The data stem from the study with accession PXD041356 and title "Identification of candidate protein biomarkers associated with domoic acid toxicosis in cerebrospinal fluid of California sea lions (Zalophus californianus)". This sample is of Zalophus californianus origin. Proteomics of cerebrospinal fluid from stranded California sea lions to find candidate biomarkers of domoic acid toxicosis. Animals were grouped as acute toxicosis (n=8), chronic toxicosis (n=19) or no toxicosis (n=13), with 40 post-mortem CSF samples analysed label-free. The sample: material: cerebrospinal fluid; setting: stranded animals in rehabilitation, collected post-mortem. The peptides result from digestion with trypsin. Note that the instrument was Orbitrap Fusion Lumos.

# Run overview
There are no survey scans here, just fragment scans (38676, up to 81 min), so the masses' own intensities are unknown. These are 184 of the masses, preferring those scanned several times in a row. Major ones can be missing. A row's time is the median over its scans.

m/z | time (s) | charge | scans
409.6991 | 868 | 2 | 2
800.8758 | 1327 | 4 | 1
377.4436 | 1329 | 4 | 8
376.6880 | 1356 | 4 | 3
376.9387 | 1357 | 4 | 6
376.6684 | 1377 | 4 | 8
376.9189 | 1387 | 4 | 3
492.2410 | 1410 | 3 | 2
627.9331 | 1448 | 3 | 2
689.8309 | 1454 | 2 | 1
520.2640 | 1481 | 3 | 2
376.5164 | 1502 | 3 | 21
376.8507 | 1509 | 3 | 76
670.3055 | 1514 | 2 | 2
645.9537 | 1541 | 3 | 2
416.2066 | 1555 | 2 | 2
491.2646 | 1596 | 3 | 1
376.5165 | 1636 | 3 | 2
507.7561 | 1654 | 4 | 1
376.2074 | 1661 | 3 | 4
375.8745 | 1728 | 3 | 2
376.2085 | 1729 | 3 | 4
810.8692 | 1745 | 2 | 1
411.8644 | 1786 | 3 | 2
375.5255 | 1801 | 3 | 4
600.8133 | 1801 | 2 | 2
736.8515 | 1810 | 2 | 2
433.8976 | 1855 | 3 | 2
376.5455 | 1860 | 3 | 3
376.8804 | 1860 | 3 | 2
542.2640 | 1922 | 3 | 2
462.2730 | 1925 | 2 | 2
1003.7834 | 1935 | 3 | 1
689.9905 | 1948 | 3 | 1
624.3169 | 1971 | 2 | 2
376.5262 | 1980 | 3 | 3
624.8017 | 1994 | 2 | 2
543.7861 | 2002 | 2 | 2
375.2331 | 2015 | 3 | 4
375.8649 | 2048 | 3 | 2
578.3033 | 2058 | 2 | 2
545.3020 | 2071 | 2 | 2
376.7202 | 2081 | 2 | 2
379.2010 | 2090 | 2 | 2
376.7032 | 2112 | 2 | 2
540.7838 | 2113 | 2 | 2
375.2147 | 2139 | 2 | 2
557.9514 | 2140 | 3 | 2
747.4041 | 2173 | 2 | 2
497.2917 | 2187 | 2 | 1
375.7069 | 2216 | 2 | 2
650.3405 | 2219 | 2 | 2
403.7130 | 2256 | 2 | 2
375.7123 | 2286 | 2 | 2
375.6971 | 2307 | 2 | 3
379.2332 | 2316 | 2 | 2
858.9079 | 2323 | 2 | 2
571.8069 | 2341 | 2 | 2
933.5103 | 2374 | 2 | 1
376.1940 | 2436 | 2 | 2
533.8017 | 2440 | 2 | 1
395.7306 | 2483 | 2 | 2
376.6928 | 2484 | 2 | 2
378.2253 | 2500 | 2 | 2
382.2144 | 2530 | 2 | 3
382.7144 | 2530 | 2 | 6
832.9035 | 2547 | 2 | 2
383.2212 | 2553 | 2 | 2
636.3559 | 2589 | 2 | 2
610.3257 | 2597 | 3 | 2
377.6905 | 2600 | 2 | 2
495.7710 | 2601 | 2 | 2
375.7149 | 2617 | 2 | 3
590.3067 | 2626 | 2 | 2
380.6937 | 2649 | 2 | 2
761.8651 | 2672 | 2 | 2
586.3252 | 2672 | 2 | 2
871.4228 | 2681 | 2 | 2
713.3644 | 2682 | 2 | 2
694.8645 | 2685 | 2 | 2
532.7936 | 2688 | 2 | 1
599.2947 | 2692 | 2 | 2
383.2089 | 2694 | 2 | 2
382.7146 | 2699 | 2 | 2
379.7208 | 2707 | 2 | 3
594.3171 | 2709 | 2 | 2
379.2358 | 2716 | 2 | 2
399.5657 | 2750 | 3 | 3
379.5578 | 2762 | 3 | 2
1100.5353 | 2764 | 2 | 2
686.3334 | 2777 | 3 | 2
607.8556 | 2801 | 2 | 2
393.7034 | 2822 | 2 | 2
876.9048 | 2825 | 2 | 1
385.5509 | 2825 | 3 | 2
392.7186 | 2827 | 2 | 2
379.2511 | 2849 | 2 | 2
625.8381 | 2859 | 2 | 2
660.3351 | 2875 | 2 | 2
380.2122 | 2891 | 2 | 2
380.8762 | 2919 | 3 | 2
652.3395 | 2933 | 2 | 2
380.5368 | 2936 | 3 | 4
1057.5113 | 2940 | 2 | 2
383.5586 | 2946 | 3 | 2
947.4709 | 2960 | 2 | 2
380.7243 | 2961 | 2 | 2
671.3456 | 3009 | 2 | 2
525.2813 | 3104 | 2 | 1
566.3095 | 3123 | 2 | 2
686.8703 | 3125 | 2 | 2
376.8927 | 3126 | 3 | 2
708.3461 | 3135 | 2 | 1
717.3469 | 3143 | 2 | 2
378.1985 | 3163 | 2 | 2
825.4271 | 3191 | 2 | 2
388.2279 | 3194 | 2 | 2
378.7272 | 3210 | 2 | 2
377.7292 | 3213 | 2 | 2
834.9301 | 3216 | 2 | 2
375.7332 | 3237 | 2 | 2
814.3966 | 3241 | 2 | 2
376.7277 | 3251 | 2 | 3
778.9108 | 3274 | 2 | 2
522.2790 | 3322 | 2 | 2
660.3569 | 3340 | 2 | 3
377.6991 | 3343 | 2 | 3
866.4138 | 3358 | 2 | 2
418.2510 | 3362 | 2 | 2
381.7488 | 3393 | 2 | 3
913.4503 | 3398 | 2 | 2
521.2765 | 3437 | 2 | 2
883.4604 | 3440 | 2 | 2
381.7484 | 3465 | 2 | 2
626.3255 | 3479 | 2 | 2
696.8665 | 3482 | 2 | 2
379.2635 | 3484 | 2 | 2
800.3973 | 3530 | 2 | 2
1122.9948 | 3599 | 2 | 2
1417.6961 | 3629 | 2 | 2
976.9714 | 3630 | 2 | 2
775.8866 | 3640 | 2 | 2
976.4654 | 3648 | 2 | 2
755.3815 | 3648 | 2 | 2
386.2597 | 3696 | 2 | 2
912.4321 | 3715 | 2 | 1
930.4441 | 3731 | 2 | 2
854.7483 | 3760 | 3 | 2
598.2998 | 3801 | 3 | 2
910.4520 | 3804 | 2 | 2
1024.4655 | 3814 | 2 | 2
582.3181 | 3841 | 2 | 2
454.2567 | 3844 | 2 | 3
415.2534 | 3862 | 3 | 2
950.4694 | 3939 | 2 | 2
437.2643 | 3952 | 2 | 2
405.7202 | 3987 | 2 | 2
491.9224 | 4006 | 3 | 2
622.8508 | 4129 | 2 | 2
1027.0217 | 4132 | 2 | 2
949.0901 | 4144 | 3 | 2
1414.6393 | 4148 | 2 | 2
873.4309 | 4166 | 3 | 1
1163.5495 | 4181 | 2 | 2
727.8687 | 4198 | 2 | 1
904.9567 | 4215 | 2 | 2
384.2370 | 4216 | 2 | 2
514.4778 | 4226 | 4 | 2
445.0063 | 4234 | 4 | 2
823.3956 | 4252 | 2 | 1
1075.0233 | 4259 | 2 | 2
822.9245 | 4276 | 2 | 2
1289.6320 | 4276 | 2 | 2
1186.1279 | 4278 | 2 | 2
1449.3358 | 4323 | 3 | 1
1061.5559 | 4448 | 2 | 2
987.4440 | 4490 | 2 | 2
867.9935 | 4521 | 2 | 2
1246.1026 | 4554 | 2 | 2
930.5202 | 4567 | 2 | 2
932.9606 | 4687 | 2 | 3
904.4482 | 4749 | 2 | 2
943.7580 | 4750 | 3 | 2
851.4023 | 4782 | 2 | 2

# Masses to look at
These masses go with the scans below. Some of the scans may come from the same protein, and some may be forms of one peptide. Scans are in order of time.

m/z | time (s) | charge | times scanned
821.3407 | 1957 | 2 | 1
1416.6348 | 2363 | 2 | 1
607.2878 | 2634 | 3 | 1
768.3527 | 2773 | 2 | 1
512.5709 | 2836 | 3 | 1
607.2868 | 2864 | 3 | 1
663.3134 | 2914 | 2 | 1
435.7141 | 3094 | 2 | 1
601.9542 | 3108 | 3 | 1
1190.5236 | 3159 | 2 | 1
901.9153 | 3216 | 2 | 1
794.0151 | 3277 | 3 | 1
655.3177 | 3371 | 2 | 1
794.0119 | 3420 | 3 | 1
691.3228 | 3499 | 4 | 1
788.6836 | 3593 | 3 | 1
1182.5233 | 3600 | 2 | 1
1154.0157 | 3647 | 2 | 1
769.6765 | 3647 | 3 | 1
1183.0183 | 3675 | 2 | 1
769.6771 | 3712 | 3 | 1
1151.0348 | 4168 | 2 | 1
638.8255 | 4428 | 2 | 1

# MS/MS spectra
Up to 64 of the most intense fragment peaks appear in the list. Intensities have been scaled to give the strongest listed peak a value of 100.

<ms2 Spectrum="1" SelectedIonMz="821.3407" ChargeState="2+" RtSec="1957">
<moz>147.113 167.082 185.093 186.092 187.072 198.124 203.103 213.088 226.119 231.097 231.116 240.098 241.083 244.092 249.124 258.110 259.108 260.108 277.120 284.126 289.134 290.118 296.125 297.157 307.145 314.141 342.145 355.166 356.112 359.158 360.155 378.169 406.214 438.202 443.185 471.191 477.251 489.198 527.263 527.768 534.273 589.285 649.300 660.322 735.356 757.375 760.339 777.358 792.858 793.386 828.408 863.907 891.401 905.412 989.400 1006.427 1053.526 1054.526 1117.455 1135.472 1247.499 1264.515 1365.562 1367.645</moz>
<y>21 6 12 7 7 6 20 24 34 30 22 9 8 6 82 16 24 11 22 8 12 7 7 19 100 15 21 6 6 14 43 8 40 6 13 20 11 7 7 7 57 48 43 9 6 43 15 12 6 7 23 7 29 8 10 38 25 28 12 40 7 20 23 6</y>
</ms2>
Peak identities:
* 147.11 = y1
* 307.15 = y2
* 406.21 = y3
* 477.25 = y4
* 534.27 = y5
* 649.30 = y6
* 777.36 = y7
* 891.40 = y8
* 1006.43 = y9
* 1135.47 = y10
* 1264.52 = y11
* 1365.56 = y12
* 277.12 = b2
* 378.17 = b3
* 289.13 = y2-H2O
* 290.12 = y2-NH3
* 760.34 = y7-NH3
* 989.40 = y9-NH3
* 1117.46 = y10-H2O
* 1247.50 = y11-NH3
* 259.11 = b2-H2O
* 360.16 = b3-H2O
* 489.20 = b4-H2O
* 249.12 = a2
* 203.10 = internal TE-CO
* 213.09 = internal TE-H2O
* 231.10 = internal TE
* 244.09 = internal QD
* 260.11 = internal VC(cam)
Putative IDs:
- EFTEEDNQDGAVC(cam)K (confidence 99%)
From: Clusterin (CLU, A0A6J2DAG9)

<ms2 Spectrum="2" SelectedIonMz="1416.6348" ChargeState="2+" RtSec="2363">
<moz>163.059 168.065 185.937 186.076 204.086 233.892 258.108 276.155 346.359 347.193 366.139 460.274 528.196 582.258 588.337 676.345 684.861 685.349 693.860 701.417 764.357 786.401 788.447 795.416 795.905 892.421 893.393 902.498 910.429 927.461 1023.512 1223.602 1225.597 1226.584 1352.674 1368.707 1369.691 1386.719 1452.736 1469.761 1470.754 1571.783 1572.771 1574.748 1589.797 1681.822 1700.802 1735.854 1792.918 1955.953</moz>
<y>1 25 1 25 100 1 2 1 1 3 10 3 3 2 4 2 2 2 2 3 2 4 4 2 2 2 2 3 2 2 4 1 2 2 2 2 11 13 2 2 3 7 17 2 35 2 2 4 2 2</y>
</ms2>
Peak identities:
* 276.16 = y2
* 347.19 = y3
* 460.27 = y4
* 588.34 = y5
* 701.42 = y6
* 788.45 = y7
* 902.50 = y8
* 258.11 = b2
* 927.46 = b8
* 582.26 = b5-NH3
* 910.43 = b8-NH3
* 1023.51 = b9-NH3
* 1223.60 = b11-NH3
* 168.07 = HexNAc-2H2O
* 186.08 = HexNAc-H2O
* 204.09 = HexNAc
* 366.14 = HexHexNAc
* 528.20 = Hex2HexNAc
* 693.86 = Y0(2+)
* 795.42 = Y1(2+)
* 1386.72 = Y0
* 1589.80 = Y1
* 1735.85 = Y1+Fuc
Putative IDs:
- QELN(HexNAc4Hex3Fuc1)NSLQIAEK isolated at M+1 (confidence 90%)
From: Clusterin (CLU, A0A6J2DAG9)

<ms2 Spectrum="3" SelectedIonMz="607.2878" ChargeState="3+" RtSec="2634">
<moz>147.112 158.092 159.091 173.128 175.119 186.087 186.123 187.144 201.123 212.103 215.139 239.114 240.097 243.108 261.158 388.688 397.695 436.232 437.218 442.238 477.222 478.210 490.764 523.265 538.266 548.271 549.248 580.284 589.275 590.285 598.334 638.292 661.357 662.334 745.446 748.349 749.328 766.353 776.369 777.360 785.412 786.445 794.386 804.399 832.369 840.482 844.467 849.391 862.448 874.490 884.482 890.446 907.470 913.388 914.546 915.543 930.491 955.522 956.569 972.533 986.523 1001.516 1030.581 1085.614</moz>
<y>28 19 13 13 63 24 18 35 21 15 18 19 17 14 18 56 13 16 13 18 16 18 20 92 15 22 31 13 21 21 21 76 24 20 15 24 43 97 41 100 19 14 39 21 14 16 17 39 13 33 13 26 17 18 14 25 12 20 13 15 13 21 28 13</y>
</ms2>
Peak identities:
* 175.12 = y1
* 436.23 = y3
* 523.27 = y4
* 638.29 = y5
* 766.35 = y6
* 913.39 = y7
* 794.39 = b7
* 397.70 = b7(2+)
* 907.47 = b8
* 158.09 = y1-NH3
* 749.33 = y6-NH3
* 849.39 = y7-CH4SO
* 239.11 = b2-H2O
* 240.10 = b2-NH3
* 477.22 = b4-H2O
* 478.21 = b4-NH3
* 549.25 = b5-NH3
* 662.33 = b6-NH3
* 776.37 = b7-H2O
* 777.36 = b7-NH3
* 388.69 = b7-H2O(2+)
* 890.45 = b8-NH3
* 437.22 = internal HALD
Putative IDs:
- QQTHALDIM(ox)QDSFNR (confidence 99%)
From: Clusterin (CLU, A0A6J2DAG9)

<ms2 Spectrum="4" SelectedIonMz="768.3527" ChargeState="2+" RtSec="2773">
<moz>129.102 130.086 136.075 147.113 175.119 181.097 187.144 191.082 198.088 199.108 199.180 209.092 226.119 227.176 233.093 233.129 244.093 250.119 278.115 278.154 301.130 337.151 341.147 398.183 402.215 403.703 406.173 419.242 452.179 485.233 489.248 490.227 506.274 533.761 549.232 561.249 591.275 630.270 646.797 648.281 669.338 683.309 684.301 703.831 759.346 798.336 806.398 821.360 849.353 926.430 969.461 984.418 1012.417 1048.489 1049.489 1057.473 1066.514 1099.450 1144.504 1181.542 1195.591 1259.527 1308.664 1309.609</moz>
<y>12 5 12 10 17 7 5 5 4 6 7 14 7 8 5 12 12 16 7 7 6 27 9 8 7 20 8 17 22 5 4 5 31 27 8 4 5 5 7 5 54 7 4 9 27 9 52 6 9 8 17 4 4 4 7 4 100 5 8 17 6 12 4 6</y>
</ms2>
Peak identities:
* 175.12 = y1
* 419.24 = y3
* 506.27 = y4
* 669.34 = y5
* 806.40 = y6
* 403.70 = y6(2+)
* 969.46 = y7
* 485.23 = y7(2+)
* 1066.51 = y8
* 533.76 = y8(2+)
* 1181.54 = y9
* 591.28 = y9(2+)
* 1309.61 = y10
* 703.83 = y11(2+)
* 402.22 = y3-NH3
* 489.25 = y4-NH3
* 1049.49 = y8-NH3
* 646.80 = y10-NH3(2+)
* 209.09 = b2-H2O
* 337.15 = b3-H2O
* 452.18 = b4-H2O
* 549.23 = b5-H2O
* 849.35 = b7-H2O
* 1012.42 = b8-H2O
* 1099.45 = b9-H2O
* 199.11 = a2
* 759.35 = precursor-H2O(2+)
* 226.12 = internal PQ
* 244.09 = internal QD
* 301.13 = internal YH
* 341.15 = internal PQD
* 398.18 = internal PYH
* 561.25 = internal PYHY
* 648.28 = internal PYHYS
* 136.08 = immonium Y
Putative IDs:
- EPQDPYHYSPFR (confidence 99%)
From: Clusterin (CLU, A0A6J2DAG9)

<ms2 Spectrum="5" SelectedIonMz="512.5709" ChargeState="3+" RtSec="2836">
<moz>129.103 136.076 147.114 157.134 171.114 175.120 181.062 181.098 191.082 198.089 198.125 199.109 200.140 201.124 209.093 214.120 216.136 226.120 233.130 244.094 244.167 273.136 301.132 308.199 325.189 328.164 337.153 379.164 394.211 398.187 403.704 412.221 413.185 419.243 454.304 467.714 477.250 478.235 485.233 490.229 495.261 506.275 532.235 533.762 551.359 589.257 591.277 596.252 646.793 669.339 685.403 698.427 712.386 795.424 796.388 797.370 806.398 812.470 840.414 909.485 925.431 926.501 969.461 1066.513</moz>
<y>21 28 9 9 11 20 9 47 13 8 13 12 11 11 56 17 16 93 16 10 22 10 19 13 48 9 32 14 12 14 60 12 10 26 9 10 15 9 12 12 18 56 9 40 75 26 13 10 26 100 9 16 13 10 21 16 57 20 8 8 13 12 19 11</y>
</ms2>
Same neutral mass as scan 4, at another charge. The peaks in common include that scan's y5, y6, y6(2+), y7, y7(2+), y8, y8(2+) and y9(2+).
Peak identities:
* 175.12 = y1
* 419.24 = y3
* 506.28 = y4
* 669.34 = y5
* 806.40 = y6
* 403.70 = y6(2+)
* 969.46 = y7
* 485.23 = y7(2+)
* 1066.51 = y8
* 533.76 = y8(2+)
* 591.28 = y9(2+)
* 646.79 = y10-NH3(2+)
* 209.09 = b2-H2O
* 337.15 = b3-H2O
* 199.11 = a2
* 198.13 = internal PQ-CO
* 226.12 = internal PQ
* 244.09 = internal QD
* 273.14 = internal YH-CO
* 301.13 = internal YH
* 398.19 = internal PYH
* 136.08 = immonium Y
Putative IDs:
- EPQDPYHYSPFR (confidence 99%)
From: Clusterin (CLU, A0A6J2DAG9)

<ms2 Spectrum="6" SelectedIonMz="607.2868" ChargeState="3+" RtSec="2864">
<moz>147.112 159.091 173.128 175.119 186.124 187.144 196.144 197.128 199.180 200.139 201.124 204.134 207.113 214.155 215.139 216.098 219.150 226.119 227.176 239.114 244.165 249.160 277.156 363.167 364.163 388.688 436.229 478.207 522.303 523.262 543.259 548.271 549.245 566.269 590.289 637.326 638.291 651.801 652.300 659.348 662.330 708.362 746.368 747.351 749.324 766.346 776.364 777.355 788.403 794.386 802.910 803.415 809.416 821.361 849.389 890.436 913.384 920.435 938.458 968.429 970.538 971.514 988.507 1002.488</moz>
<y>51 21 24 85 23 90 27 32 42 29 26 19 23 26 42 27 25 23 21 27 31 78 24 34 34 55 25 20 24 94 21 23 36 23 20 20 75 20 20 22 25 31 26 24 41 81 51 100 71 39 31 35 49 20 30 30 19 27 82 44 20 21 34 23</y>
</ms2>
The same precursor as scan 3, but 4 min later. The peaks in common include scan 3's b7, y1, y3, y4, y5, y6 and y7.
Peak identities:
* 175.12 = y1
* 436.23 = y3
* 523.26 = y4
* 638.29 = y5
* 766.35 = y6
* 913.38 = y7
* 566.27 = b5
* 794.39 = b7
* 749.32 = y6-NH3
* 849.39 = y7-CH4SO
* 239.11 = b2-H2O
* 478.21 = b4-NH3
* 549.25 = b5-NH3
* 662.33 = b6-NH3
* 776.36 = b7-H2O
* 777.36 = b7-NH3
* 388.69 = b7-H2O(2+)
* 890.44 = b8-NH3
Putative IDs:
- QQTHALDIM(ox)QDSFNR (confidence 99%)
From: Clusterin (CLU, A0A6J2DAG9)
Probable second peptide in the scan: YLETADYAIR, 2+, precursor 607.81. Ions: b2 277.16, y4 522.30, y5 637.33, y7 809.42, y8 938.46

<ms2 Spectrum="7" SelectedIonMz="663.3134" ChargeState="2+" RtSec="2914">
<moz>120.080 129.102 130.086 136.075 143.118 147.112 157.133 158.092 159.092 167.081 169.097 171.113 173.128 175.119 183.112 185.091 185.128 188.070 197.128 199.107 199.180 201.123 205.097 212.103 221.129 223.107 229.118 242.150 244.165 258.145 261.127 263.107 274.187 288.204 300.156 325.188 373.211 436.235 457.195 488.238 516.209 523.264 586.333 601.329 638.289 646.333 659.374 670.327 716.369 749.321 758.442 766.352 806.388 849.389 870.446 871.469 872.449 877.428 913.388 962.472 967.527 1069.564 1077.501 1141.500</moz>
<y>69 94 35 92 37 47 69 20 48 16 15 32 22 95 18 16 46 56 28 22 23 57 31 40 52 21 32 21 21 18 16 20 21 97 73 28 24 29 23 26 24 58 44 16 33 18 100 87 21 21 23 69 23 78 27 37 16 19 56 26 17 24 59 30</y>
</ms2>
Relative to scan 6, the neutral mass is about 494.23 Da lighter. Recurring here: that scan's y1, y3, y4, y5, y6 and y7. Moved by the same mass: that scan's b7 to 300.16 (b3 here).
Peak identities:
* 175.12 = y1
* 436.24 = y3
* 523.26 = y4
* 638.29 = y5
* 766.35 = y6
* 913.39 = y7
* 457.20 = y7(2+)
* 1141.50 = y9
* 185.13 = b2
* 300.16 = b3
* 158.09 = y1-NH3
* 749.32 = y6-NH3
* 849.39 = y7-CH4SO
* 962.47 = y8-CH4SO
* 1077.50 = y9-CH4SO
* 670.33 = b6-H2O
* 157.13 = a2
* 120.08 = immonium F
Putative IDs:
- ALDIM(ox)QDSFNR (confidence 99%)
From: Clusterin (CLU, A0A6J2DAG9)

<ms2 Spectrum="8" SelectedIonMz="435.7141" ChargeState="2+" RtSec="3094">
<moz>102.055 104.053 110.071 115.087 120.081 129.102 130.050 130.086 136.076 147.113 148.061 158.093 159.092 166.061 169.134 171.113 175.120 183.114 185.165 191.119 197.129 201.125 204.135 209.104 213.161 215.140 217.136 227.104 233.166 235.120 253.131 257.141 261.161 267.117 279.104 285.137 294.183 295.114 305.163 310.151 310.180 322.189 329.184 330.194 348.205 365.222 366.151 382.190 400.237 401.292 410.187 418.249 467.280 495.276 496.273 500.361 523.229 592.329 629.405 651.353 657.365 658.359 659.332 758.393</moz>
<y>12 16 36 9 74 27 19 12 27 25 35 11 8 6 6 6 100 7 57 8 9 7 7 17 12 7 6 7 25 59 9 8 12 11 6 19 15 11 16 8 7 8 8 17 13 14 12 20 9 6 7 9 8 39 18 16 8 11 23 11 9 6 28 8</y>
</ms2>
Peak identities:
* 148.06 = y1
* 279.10 = y2
* 523.23 = y4
* 348.21 = b3
* 495.28 = b4
* 592.33 = b5
* 130.05 = y1-H2O
* 330.19 = b3-H2O
* 467.28 = a4
* 382.19 = internal PHF
* 102.06 = immonium E
* 104.05 = immonium M
* 110.07 = immonium H
* 120.08 = immonium F
Putative IDs:
- IPHFPME (confidence 85%)
- none of these (confidence 15%)
From: Clusterin (CLU, A0A6J2DAG9)

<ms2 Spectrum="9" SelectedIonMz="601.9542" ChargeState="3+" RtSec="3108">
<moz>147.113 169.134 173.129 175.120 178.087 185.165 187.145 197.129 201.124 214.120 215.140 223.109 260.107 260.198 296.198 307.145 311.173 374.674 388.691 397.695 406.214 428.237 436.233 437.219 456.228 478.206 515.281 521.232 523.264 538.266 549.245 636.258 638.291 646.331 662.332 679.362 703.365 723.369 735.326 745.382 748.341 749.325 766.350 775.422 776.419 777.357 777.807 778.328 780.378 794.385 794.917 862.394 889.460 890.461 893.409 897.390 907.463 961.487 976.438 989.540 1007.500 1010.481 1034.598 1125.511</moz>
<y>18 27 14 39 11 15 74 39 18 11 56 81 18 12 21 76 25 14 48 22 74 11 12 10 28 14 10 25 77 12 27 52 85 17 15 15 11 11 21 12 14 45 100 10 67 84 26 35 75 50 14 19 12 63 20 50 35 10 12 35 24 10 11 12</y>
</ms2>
Compared with scan 6, the neutral mass is about 16.00 Da lighter. Shared peaks include that scan's b7, y1, y3, y4, y5 and y6. Shifted by that mass: that scan's y7 to 897.39.
Peak identities:
* 175.12 = y1
* 436.23 = y3
* 523.26 = y4
* 638.29 = y5
* 766.35 = y6
* 897.39 = y7
* 1010.48 = y8
* 1125.51 = y9
* 679.36 = b6
* 794.39 = b7
* 397.70 = b7(2+)
* 907.46 = b8
* 748.34 = y6-H2O
* 749.33 = y6-NH3
* 374.67 = y6-H2O(2+)
* 478.21 = b4-NH3
* 549.25 = b5-NH3
* 662.33 = b6-NH3
* 777.36 = b7-NH3
* 388.69 = b7-H2O(2+)
* 889.46 = b8-H2O
* 437.22 = internal HALD
Putative IDs:
- QQTHALDIMQDSFNR (confidence 99%)
From: Clusterin (CLU, A0A6J2DAG9)
Probable second peptide in the scan: KGTDIMYTGTVDC(cam)WR, 3+, precursor 601.61. Ions: b5 515.28, y3 521.23, y4 636.26, y5 735.33

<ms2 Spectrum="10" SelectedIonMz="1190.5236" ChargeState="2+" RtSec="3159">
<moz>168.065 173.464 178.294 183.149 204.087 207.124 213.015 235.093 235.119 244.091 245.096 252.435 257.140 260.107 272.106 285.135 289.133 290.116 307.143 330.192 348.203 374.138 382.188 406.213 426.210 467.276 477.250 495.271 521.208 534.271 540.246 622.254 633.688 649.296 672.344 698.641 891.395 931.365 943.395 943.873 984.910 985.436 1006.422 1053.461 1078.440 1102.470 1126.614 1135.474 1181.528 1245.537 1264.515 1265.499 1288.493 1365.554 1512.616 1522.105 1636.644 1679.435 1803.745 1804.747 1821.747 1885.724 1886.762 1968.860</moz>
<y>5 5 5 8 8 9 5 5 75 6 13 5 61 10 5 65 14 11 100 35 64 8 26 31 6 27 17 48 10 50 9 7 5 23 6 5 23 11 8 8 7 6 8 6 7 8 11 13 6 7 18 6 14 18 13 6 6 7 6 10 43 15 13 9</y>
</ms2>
Relative to scan 1, this peptide measures about 738.37 Da heavier. Shared peaks include scan 1's y4, y5, y6, y8, y9, y10, y11 and y12.
Peak identities:
* 307.14 = y2
* 406.21 = y3
* 477.25 = y4
* 534.27 = y5
* 649.30 = y6
* 891.40 = y8
* 1006.42 = y9
* 1135.47 = y10
* 1264.52 = y11
* 1365.55 = y12
* 1512.62 = y13
* 1885.72 = y16
* 943.40 = y16(2+)
* 348.20 = b3
* 495.27 = b4
* 1245.54 = b10
* 289.13 = y2-H2O
* 290.12 = y2-NH3
* 1821.75 = y16-CH4SO
* 330.19 = b3-H2O
* 1886.76 = b16-NH3
* 943.87 = b16-NH3(2+)
* 183.15 = a2
* 467.28 = a4
* 1181.53 = precursor-H2O(2+)
* 207.12 = internal PH-CO
* 235.12 = internal PH
* 244.09 = internal QD
* 245.10 = internal PM(ox)
* 257.14 = internal HF-CO
* 260.11 = internal VC(cam)
* 285.14 = internal HF
* 374.14 = internal PM(ox)E
* 382.19 = internal PHF
* 521.21 = internal FPM(ox)E
* 622.25 = internal PM(ox)EFT
Putative IDs:
- IPHFPM(ox)EFTEEDNQDGAVC(cam)K (confidence 99%)
From: Clusterin (CLU, A0A6J2DAG9)

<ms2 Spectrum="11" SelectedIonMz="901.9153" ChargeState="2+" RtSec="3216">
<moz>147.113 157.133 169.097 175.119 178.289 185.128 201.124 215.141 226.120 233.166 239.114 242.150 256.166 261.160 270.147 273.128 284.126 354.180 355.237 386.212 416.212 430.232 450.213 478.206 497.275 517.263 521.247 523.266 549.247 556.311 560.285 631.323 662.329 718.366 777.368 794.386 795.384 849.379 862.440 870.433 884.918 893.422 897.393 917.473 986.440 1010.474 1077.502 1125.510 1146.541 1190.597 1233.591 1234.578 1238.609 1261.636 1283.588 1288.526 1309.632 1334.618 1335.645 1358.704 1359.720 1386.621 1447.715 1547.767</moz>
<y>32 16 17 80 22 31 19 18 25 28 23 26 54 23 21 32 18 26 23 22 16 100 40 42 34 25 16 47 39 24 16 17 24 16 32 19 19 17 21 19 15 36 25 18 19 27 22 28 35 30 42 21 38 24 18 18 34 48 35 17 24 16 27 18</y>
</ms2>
Relative to scan 6, the neutral mass is about 17.02 Da lighter. Shared peaks include that scan's y1 and y4. Moved by the same mass: that scan's b5 to 549.25, b7 to 777.37.
Peak identities:
* 175.12 = y1
* 523.27 = y4
* 478.21 = b4
* 549.25 = b5
* 662.33 = b6
* 777.37 = b7
* 1077.50 = y9-CH4SO
* 450.21 = a4
* 521.25 = a5
Putative IDs:
- (pyro)-QQTHALDIM(ox)QDSFNR (confidence 85%)
- none of these (confidence 15%)
From: Clusterin (CLU, A0A6J2DAG9)

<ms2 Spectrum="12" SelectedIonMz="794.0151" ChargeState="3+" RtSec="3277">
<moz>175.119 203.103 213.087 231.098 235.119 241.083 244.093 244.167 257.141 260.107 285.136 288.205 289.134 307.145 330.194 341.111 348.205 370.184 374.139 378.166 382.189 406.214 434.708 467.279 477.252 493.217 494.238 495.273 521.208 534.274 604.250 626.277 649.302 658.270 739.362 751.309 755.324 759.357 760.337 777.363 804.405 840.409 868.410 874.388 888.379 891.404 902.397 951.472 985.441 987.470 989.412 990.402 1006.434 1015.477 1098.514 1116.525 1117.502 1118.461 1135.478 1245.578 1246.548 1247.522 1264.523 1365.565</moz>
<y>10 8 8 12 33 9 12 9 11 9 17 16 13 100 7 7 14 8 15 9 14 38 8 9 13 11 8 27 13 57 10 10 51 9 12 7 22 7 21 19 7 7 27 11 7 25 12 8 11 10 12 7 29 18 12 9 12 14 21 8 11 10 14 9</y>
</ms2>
Same neutral mass as scan 10, at another charge, but 2 min later. Shared peaks include scan 10's y4, y5, y6, y8, y9, y10, y11 and y12.
Peak identities:
* 307.15 = y2
* 406.21 = y3
* 477.25 = y4
* 534.27 = y5
* 649.30 = y6
* 777.36 = y7
* 891.40 = y8
* 1006.43 = y9
* 1135.48 = y10
* 1264.52 = y11
* 1365.57 = y12
* 348.21 = b3
* 495.27 = b4
* 739.36 = b6
* 370.18 = b6(2+)
* 868.41 = b7
* 434.71 = b7(2+)
* 1015.48 = b8
* 1116.53 = b9
* 1245.58 = b10
* 289.13 = y2-H2O
* 759.36 = y7-H2O
* 760.34 = y7-NH3
* 874.39 = y8-NH3
* 989.41 = y9-NH3
* 1118.46 = y10-NH3
* 330.19 = b3-H2O
* 804.41 = b7-CH4SO
* 951.47 = b8-CH4SO
* 1098.51 = b9-H2O
* 467.28 = a4
* 840.41 = a7
* 203.10 = internal TE-CO
* 213.09 = internal TE-H2O
* 231.10 = internal TE
* 235.12 = internal PH
* 244.09 = internal QD
* 257.14 = internal HF-CO
* 260.11 = internal VC(cam)
* 285.14 = internal HF
* 374.14 = internal PM(ox)E
* 378.17 = internal EFT
* 382.19 = internal PHF
* 521.21 = internal FPM(ox)E
* 626.28 = internal PHFPM(ox)
* 755.32 = internal PHFPM(ox)E
Putative IDs:
- IPHFPM(ox)EFTEEDNQDGAVC(cam)K (confidence 99%)
From: Clusterin (CLU, A0A6J2DAG9)

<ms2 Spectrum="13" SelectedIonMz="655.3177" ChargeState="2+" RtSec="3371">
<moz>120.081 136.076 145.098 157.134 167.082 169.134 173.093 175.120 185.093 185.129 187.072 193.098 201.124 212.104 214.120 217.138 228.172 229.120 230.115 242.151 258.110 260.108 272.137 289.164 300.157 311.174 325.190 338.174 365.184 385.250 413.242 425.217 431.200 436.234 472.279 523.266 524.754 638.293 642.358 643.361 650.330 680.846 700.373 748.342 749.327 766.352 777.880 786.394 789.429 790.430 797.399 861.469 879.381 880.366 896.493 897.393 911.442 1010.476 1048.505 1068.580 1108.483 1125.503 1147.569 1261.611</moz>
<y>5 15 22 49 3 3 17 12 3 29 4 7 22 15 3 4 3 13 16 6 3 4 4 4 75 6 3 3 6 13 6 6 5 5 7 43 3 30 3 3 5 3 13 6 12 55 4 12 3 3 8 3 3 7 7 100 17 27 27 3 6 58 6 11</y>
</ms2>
Against scan 7, this peptide measures about 15.99 Da lighter. Recurring here: that scan's b2, b3, y1, y3, y4, y5 and y6. Shifted by that mass: scan 7's y7 to 897.39, y9 to 1125.50.
Peak identities:
* 175.12 = y1
* 289.16 = y2
* 436.23 = y3
* 523.27 = y4
* 638.29 = y5
* 766.35 = y6
* 897.39 = y7
* 1010.48 = y8
* 1125.50 = y9
* 185.13 = b2
* 300.16 = b3
* 413.24 = b4
* 272.14 = y2-NH3
* 748.34 = y6-H2O
* 749.33 = y6-NH3
* 879.38 = y7-H2O
* 880.37 = y7-NH3
* 1108.48 = y9-NH3
* 157.13 = a2
* 385.25 = a4
* 201.12 = internal LD-CO
* 229.12 = internal LD
* 260.11 = internal MQ
* 120.08 = immonium F
Putative IDs:
- ALDIMQDSFNR (confidence 99%)
From: Clusterin (CLU, A0A6J2DAG9)

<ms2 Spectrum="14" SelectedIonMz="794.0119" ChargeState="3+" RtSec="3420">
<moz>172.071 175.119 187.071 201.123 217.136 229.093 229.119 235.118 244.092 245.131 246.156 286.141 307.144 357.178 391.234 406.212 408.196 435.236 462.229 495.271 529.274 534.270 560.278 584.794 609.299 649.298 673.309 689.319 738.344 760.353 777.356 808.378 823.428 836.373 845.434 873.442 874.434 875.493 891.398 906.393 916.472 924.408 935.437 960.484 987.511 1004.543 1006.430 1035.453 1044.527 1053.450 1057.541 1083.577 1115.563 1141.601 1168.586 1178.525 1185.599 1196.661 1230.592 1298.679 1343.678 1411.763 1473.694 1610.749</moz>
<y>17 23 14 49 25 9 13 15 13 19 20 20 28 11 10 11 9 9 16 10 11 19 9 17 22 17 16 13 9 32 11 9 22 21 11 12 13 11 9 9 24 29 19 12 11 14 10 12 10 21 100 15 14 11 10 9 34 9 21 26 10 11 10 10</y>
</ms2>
The same precursor as scan 12, but 2 min later. Shared peaks include that scan's b4, y2, y3, y5, y6, y7, y8 and y9.
Peak identities:
* 307.14 = y2
* 406.21 = y3
* 534.27 = y5
* 649.30 = y6
* 777.36 = y7
* 891.40 = y8
* 1006.43 = y9
* 495.27 = b4
Putative IDs:
- IPHFPM(ox)EFTEEDNQDGAVC(cam)K (confidence 90%)
From: Clusterin (CLU, A0A6J2DAG9)

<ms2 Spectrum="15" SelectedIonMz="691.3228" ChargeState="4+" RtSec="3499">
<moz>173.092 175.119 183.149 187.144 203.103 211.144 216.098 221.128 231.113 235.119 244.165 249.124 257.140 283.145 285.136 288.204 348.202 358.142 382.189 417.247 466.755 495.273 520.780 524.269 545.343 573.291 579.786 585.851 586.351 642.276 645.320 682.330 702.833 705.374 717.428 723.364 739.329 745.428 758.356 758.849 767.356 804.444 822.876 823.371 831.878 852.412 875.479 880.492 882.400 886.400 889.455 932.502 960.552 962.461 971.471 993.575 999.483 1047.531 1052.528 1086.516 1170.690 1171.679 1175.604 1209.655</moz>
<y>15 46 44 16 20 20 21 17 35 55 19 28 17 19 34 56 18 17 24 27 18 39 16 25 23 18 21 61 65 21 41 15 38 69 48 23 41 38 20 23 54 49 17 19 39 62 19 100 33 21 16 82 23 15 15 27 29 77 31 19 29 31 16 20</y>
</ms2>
Peak identities:
* 175.12 = y1
* 288.20 = y2
* 417.25 = y3
* 545.34 = y4
* 705.37 = y5
* 804.44 = y6
* 875.48 = y7
* 932.50 = y8
* 466.76 = y8(2+)
* 1047.53 = y9
* 524.27 = y9(2+)
* 645.32 = y11(2+)
* 702.83 = y12(2+)
* 767.36 = y13(2+)
* 831.88 = y14(2+)
* 882.40 = y15(2+)
* 211.14 = b2
* 348.20 = b3
* 495.27 = b4
* 723.36 = b6
* 852.41 = b7
* 999.48 = b8
* 579.79 = y10-NH3(2+)
* 758.36 = y13-H2O(2+)
* 758.85 = y13-NH3(2+)
* 822.88 = y14-H2O(2+)
* 823.37 = y14-NH3(2+)
* 183.15 = a2
* 221.13 = internal FT-CO
* 231.11 = internal FT-H2O
* 235.12 = internal PH
* 249.12 = internal FT
* 257.14 = internal HF-CO
* 285.14 = internal HF
* 358.14 = internal PME
* 382.19 = internal PHF
* 739.33 = internal PHFPME
Putative IDs:
- IPHFPMEFTEEDNQDGAVC(cam)KEIR (confidence 99%)
From: Clusterin (CLU, A0A6J2DAG9)

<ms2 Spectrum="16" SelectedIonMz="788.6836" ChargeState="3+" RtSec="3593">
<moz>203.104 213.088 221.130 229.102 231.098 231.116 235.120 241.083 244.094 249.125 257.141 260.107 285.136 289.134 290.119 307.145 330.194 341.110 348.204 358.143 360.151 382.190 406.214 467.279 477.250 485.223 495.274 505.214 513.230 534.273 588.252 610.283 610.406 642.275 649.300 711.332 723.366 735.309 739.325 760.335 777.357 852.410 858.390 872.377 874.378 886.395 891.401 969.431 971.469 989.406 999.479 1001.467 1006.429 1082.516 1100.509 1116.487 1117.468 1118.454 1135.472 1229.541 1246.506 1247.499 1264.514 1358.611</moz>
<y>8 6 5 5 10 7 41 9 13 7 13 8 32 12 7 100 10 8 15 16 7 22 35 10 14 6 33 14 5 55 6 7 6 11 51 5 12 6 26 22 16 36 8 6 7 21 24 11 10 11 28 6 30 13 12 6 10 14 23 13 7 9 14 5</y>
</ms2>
Compared with scan 14, this peptide measures about 15.98 Da lighter. Recurring here: scan 14's b4, y2, y3, y5, y6, y7, y8 and y9.
Peak identities:
* 307.15 = y2
* 406.21 = y3
* 477.25 = y4
* 534.27 = y5
* 649.30 = y6
* 777.36 = y7
* 891.40 = y8
* 1006.43 = y9
* 1135.47 = y10
* 1264.51 = y11
* 348.20 = b3
* 495.27 = b4
* 723.37 = b6
* 852.41 = b7
* 999.48 = b8
* 1358.61 = b11
* 289.13 = y2-H2O
* 290.12 = y2-NH3
* 760.34 = y7-NH3
* 874.38 = y8-NH3
* 989.41 = y9-NH3
* 1117.47 = y10-H2O
* 1118.45 = y10-NH3
* 1246.51 = y11-H2O
* 1247.50 = y11-NH3
* 330.19 = b3-H2O
* 1082.52 = b9-H2O
* 467.28 = a4
* 203.10 = internal TE-CO
* 213.09 = internal TE-H2O
* 221.13 = internal FT-CO
* 229.10 = internal PM
* 231.10 = internal TE
* 231.12 = internal FT-H2O
* 235.12 = internal PH
* 244.09 = internal QD
* 249.13 = internal FT
* 257.14 = internal HF-CO
* 260.11 = internal VC(cam)
* 285.14 = internal HF
* 358.14 = internal PME
* 382.19 = internal PHF
* 505.21 = internal FPME
* 513.23 = internal HFPM
* 610.28 = internal PHFPM
* 735.31 = internal PMEFTE
* 739.33 = internal PHFPME
Putative IDs:
- IPHFPMEFTEEDNQDGAVC(cam)K (confidence 99%)
From: Clusterin (CLU, A0A6J2DAG9)

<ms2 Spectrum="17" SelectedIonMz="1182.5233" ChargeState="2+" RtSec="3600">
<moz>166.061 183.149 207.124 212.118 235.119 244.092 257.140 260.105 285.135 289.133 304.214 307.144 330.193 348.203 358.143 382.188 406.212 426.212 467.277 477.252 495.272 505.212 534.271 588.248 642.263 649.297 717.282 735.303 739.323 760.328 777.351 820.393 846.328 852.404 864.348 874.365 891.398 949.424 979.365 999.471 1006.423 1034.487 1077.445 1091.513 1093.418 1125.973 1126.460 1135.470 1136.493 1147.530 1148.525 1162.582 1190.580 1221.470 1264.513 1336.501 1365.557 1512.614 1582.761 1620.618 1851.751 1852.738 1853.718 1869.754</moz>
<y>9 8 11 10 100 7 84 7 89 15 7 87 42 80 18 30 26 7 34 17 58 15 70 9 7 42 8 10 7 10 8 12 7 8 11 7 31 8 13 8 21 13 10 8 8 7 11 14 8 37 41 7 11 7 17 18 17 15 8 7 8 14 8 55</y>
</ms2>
Same neutral mass as scan 16, in a different charge state and at about the same time. Recurring here: that scan's y4, y5, y6, y7, y8, y9, y10 and y11.
Peak identities:
* 307.14 = y2
* 406.21 = y3
* 477.25 = y4
* 534.27 = y5
* 649.30 = y6
* 777.35 = y7
* 891.40 = y8
* 1006.42 = y9
* 1135.47 = y10
* 1264.51 = y11
* 1365.56 = y12
* 1512.61 = y13
* 1869.75 = y16
* 1077.45 = y18(2+)
* 1125.97 = y19(2+)
* 348.20 = b3
* 495.27 = b4
* 852.40 = b7
* 999.47 = b8
* 289.13 = y2-H2O
* 760.33 = y7-NH3
* 874.37 = y8-NH3
* 1851.75 = y16-H2O
* 1852.74 = y16-NH3
* 330.19 = b3-H2O
* 183.15 = a2
* 467.28 = a4
* 207.12 = internal PH-CO
* 235.12 = internal PH
* 244.09 = internal QD
* 257.14 = internal HF-CO
* 260.11 = internal VC(cam)
* 285.14 = internal HF
* 358.14 = internal PME
* 382.19 = internal PHF
* 505.21 = internal FPME
* 735.30 = internal PMEFTE
* 739.32 = internal PHFPME
Putative IDs:
- IPHFPMEFTEEDNQDGAVC(cam)K (confidence 99%)
From: Clusterin (CLU, A0A6J2DAG9)

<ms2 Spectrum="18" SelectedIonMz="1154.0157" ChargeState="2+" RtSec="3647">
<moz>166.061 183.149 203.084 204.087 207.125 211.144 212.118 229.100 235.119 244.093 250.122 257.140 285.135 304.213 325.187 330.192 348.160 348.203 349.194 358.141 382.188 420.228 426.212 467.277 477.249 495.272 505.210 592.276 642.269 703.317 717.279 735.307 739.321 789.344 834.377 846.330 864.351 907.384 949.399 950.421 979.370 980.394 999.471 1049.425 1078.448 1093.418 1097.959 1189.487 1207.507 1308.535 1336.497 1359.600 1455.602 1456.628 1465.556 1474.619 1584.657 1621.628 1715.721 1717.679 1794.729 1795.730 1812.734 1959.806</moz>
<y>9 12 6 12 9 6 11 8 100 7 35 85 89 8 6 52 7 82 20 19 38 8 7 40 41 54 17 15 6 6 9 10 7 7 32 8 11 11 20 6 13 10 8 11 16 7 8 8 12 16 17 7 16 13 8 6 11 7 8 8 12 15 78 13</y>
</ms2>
Compared with scan 16, this peptide measures about 57.01 Da lighter. The peaks in common include that scan's b3, b4 and b8. Shifted by that mass: scan 16's y3 to 349.19, y4 to 420.23, y5 to 477.25, y6 to 592.28, y8 to 834.38.
Peak identities:
* 250.12 = y2
* 349.19 = y3
* 420.23 = y4
* 477.25 = y5
* 592.28 = y6
* 834.38 = y8
* 949.40 = y9
* 1078.45 = y10
* 1207.51 = y11
* 1308.54 = y12
* 1455.60 = y13
* 1584.66 = y14
* 1812.73 = y16
* 1959.81 = y17
* 980.39 = y17(2+)
* 211.14 = b2
* 348.20 = b3
* 495.27 = b4
* 999.47 = b8
* 1715.72 = b14
* 703.32 = y7-NH3
* 1189.49 = y11-H2O
* 1794.73 = y16-H2O
* 1795.73 = y16-NH3
* 330.19 = b3-H2O
* 907.38 = b15-NH3(2+)
* 183.15 = a2
* 467.28 = a4
* 203.08 = internal VC
* 207.13 = internal PH-CO
* 229.10 = internal PM
* 235.12 = internal PH
* 244.09 = internal QD
* 257.14 = internal HF-CO
* 285.14 = internal HF
* 358.14 = internal PME
* 382.19 = internal PHF
* 505.21 = internal FPME
* 735.31 = internal PMEFTE
* 739.32 = internal PHFPME
Putative IDs:
- IPHFPMEFTEEDNQDGAVCK (confidence 99%)
From: Clusterin (CLU, A0A6J2DAG9)

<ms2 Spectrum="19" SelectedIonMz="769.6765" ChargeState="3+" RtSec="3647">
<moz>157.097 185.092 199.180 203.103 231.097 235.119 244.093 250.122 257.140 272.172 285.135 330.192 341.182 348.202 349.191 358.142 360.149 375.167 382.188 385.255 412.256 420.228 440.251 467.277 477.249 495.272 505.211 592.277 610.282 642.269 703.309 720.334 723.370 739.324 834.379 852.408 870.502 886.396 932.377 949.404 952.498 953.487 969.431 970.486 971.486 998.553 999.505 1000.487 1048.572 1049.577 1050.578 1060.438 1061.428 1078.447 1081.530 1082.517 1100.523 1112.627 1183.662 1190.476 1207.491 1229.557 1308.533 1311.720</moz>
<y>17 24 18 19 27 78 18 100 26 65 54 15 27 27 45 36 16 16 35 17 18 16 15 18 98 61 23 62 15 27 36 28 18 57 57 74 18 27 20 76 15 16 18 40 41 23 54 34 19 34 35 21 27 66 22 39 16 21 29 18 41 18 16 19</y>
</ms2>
The same neutral mass as scan 18, at another charge and at about the same time. Shared peaks include scan 18's y4, y5, y6, y8, y9, y10, y11 and y12.
Peak identities:
* 250.12 = y2
* 349.19 = y3
* 420.23 = y4
* 477.25 = y5
* 592.28 = y6
* 720.33 = y7
* 834.38 = y8
* 949.40 = y9
* 1078.45 = y10
* 1207.49 = y11
* 1308.53 = y12
* 348.20 = b3
* 495.27 = b4
* 723.37 = b6
* 852.41 = b7
* 1100.52 = b9
* 1229.56 = b10
* 703.31 = y7-NH3
* 932.38 = y9-NH3
* 1060.44 = y10-H2O
* 1061.43 = y10-NH3
* 330.19 = b3-H2O
* 1082.52 = b9-H2O
* 467.28 = a4
* 203.10 = internal TE-CO
* 231.10 = internal TE
* 235.12 = internal PH
* 244.09 = internal QD
* 257.14 = internal HF-CO
* 285.14 = internal HF
* 358.14 = internal PME
* 382.19 = internal PHF
* 505.21 = internal FPME
* 610.28 = internal PHFPM
* 739.32 = internal PHFPME
Putative IDs:
- IPHFPMEFTEEDNQDGAVCK (confidence 99%)
From: Clusterin (CLU, A0A6J2DAG9)

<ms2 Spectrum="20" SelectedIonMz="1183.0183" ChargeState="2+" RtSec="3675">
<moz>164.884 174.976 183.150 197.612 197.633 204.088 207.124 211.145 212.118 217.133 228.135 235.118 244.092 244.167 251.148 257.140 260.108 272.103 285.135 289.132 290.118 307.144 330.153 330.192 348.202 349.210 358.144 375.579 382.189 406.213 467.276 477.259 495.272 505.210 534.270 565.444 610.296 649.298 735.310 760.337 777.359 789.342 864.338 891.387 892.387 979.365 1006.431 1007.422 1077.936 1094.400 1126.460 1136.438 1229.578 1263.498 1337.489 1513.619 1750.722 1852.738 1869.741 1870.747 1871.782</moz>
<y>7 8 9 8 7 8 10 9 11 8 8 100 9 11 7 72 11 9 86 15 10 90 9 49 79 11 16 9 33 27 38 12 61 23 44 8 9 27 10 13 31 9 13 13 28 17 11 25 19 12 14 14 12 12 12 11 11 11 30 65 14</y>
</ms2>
Compared with scan 17, the neutral mass is about 0.99 Da heavier. Shared peaks include scan 17's b3, b4, y2, y3, y5, y6 and y7. Shifted by that mass: scan 17's y8 to 892.39, y9 to 1007.42, y10 to 1136.44, y13 to 1513.62, y16 to 1870.75.
Peak identities:
* 307.14 = y2
* 406.21 = y3
* 534.27 = y5
* 649.30 = y6
* 777.36 = y7
* 892.39 = y8
* 1007.42 = y9
* 1136.44 = y10
* 1513.62 = y13
* 1870.75 = y16
* 1077.94 = y18(2+)
* 1126.46 = y19(2+)
* 211.15 = b2
* 348.20 = b3
* 495.27 = b4
* 1229.58 = b10
* 289.13 = y2-H2O
* 290.12 = y2-NH3
* 760.34 = y7-NH3
* 1852.74 = y16-H2O
* 330.19 = b3-H2O
* 477.26 = b4-H2O
* 183.15 = a2
* 467.28 = a4
* 207.12 = internal PH-CO
* 228.14 = internal GAV
* 235.12 = internal PH
* 244.09 = internal N(deam)Q
* 257.14 = internal HF-CO
* 260.11 = internal VC(cam)
* 285.14 = internal HF
* 358.14 = internal PME
* 382.19 = internal PHF
* 505.21 = internal FPME
Putative IDs:
- IPHFPMEFTEEDN(deam)QDGAVC(cam)K (confidence 98%)
From: Clusterin (CLU, A0A6J2DAG9)

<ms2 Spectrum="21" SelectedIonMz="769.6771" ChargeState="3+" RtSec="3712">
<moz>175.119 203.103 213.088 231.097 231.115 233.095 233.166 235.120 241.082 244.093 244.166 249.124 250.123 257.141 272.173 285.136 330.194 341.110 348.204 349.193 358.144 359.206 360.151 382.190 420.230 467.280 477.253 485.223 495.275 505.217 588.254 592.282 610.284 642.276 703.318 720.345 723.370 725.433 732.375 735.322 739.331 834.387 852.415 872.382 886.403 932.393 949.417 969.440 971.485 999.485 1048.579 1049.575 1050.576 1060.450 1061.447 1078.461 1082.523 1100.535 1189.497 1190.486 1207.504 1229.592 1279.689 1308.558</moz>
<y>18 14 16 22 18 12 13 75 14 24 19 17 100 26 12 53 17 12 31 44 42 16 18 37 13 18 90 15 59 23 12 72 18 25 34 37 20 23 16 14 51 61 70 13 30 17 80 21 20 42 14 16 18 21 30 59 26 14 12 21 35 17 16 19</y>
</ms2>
The same precursor as scan 19. The peaks in common include that scan's y5, y6, y7, y8, y9, y10, y11 and y12.
Peak identities:
* 250.12 = y2
* 349.19 = y3
* 420.23 = y4
* 477.25 = y5
* 592.28 = y6
* 720.35 = y7
* 834.39 = y8
* 949.42 = y9
* 1078.46 = y10
* 1207.50 = y11
* 1308.56 = y12
* 348.20 = b3
* 495.28 = b4
* 723.37 = b6
* 852.42 = b7
* 999.49 = b8
* 1100.54 = b9
* 1229.59 = b10
* 233.10 = y2-NH3
* 703.32 = y7-NH3
* 932.39 = y9-NH3
* 1060.45 = y10-H2O
* 1061.45 = y10-NH3
* 1189.50 = y11-H2O
* 1190.49 = y11-NH3
* 330.19 = b3-H2O
* 1082.52 = b9-H2O
* 467.28 = a4
* 971.49 = a8
* 231.12 = internal FT-H2O
* 235.12 = internal PH
* 244.09 = internal QD
* 249.12 = internal FT
* 257.14 = internal HF-CO
* 285.14 = internal HF
* 358.14 = internal PME
* 382.19 = internal PHF
* 505.22 = internal FPME
* 610.28 = internal PHFPM
* 739.33 = internal PHFPME
Putative IDs:
- IPHFPMEFTEEDNQDGAVCK (confidence 99%)
From: Clusterin (CLU, A0A6J2DAG9)

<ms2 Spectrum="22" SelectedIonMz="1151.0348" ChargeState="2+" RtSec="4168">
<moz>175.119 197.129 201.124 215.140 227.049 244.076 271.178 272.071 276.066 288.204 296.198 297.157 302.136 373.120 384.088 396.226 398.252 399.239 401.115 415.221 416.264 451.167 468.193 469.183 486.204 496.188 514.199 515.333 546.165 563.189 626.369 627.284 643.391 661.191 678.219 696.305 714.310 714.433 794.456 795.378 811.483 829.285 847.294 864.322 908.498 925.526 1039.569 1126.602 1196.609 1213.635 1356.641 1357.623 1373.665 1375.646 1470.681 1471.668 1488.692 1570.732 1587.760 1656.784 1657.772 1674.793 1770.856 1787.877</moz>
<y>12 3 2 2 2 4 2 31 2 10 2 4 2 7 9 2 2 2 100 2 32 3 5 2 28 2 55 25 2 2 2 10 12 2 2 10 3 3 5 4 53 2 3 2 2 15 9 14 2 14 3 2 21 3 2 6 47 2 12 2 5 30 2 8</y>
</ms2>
Peak identities:
* 175.12 = y1
* 288.20 = y2
* 416.26 = y3
* 515.33 = y4
* 643.39 = y5
* 714.43 = y6
* 811.48 = y7
* 925.53 = y8
* 1039.57 = y9
* 1126.60 = y10
* 1213.64 = y11
* 1373.67 = y12
* 1488.69 = y13
* 1587.76 = y14
* 1674.79 = y15
* 1787.88 = y16
* 272.07 = b2
* 401.12 = b3
* 514.20 = b4
* 627.28 = b5
* 714.31 = b6
* 271.18 = y2-NH3
* 398.25 = y3-H2O
* 399.24 = y3-NH3
* 626.37 = y5-NH3
* 794.46 = y7-NH3
* 908.50 = y8-NH3
* 1196.61 = y11-NH3
* 1356.64 = y12-NH3
* 1470.68 = y13-H2O
* 1471.67 = y13-NH3
* 1570.73 = y14-NH3
* 1656.78 = y15-H2O
* 1657.77 = y15-NH3
* 1770.86 = y16-NH3
* 384.09 = b3-NH3
* 496.19 = b4-H2O
* 696.31 = b6-H2O
* 795.38 = b7-H2O
* 244.08 = a2
* 373.12 = a3
* 486.20 = a4
* 201.12 = internal LS
* 276.07 = internal DC(cam)
* 297.16 = internal PAQ
* 302.14 = internal SVD
* 396.23 = internal PAQV
* 415.22 = internal LSVD
Putative IDs:
- C(cam)Q(-nh3)EILSVDC(cam)SSNNPAQVQLR (confidence 75%)
- none of these (confidence 25%)
From: Clusterin (CLU, A0A6J2DAG9), if the peptide is right

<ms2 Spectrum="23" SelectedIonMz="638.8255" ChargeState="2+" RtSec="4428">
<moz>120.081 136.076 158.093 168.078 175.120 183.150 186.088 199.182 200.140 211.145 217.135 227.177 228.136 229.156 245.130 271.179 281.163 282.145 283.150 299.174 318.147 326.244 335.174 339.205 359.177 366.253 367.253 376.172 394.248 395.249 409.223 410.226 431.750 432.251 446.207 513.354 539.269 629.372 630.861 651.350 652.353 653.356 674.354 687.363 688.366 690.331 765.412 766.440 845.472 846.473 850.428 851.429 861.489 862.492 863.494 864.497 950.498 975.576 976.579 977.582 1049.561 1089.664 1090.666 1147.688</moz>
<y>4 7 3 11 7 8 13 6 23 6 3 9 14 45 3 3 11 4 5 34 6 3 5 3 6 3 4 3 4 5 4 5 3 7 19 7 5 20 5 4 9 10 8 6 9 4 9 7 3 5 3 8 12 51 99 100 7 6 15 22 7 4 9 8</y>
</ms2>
Peak identities:
* 229.16 = y2
* 674.35 = y6
* 228.14 = b2
* 359.18 = b3
* 211.15 = y2-H2O
* 339.21 = y3-H2O
* 200.14 = a2
* 120.08 = immonium F
* 136.08 = immonium Y
Putative IDs:
- NIMPFPGYQPL (confidence 55%)
- none of these (confidence 45%)
From: Clusterin (CLU, A0A6J2DAG9), if the peptide is right

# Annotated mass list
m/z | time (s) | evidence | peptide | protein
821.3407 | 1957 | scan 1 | EFTEEDNQDGAVC(cam)K | CLU
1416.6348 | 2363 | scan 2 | QELN(HexNAc4Hex3Fuc1)NSLQIAEK isolated at M+1 | CLU
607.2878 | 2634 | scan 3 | QQTHALDIM(ox)QDSFNR | CLU
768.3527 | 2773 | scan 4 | EPQDPYHYSPFR | CLU
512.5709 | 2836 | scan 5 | EPQDPYHYSPFR | CLU
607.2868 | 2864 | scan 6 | QQTHALDIM(ox)QDSFNR | CLU
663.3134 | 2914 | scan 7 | ALDIM(ox)QDSFNR | CLU
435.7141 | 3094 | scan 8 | IPHFPME | CLU
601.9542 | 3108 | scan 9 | QQTHALDIMQDSFNR | CLU
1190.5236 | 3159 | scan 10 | IPHFPM(ox)EFTEEDNQDGAVC(cam)K | CLU
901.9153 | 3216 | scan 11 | (pyro)-QQTHALDIM(ox)QDSFNR | CLU
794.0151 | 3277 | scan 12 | IPHFPM(ox)EFTEEDNQDGAVC(cam)K | CLU
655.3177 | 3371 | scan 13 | ALDIMQDSFNR | CLU
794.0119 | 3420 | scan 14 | IPHFPM(ox)EFTEEDNQDGAVC(cam)K | CLU
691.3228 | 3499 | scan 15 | IPHFPMEFTEEDNQDGAVC(cam)KEIR | CLU
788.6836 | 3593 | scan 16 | IPHFPMEFTEEDNQDGAVC(cam)K | CLU
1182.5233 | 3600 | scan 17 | IPHFPMEFTEEDNQDGAVC(cam)K | CLU
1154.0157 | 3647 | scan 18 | IPHFPMEFTEEDNQDGAVCK | CLU
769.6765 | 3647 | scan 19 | IPHFPMEFTEEDNQDGAVCK | CLU
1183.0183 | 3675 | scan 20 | IPHFPMEFTEEDN(deam)QDGAVC(cam)K | CLU
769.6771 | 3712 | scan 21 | IPHFPMEFTEEDNQDGAVCK | CLU
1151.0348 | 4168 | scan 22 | C(cam)Q(-nh3)EILSVDC(cam)SSNNPAQVQLR (uncertain) | CLU, if the peptide is right
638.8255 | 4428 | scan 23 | NIMPFPGYQPL (uncertain) | CLU, if the peptide is right

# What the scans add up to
- Scans 1, 2, 3, 4, 5, 6, 7, 8, 9, 10, 11, 12, 13, 14, 15, 16, 17, 18, 19, 20 and 21: 8 peptides of Clusterin (CLU, A0A6J2DAG9). These scans cover residues 167-181, 198-209, 262-284 and 320-331 of its 444 residues. Scans 22 and 23 may belong here too.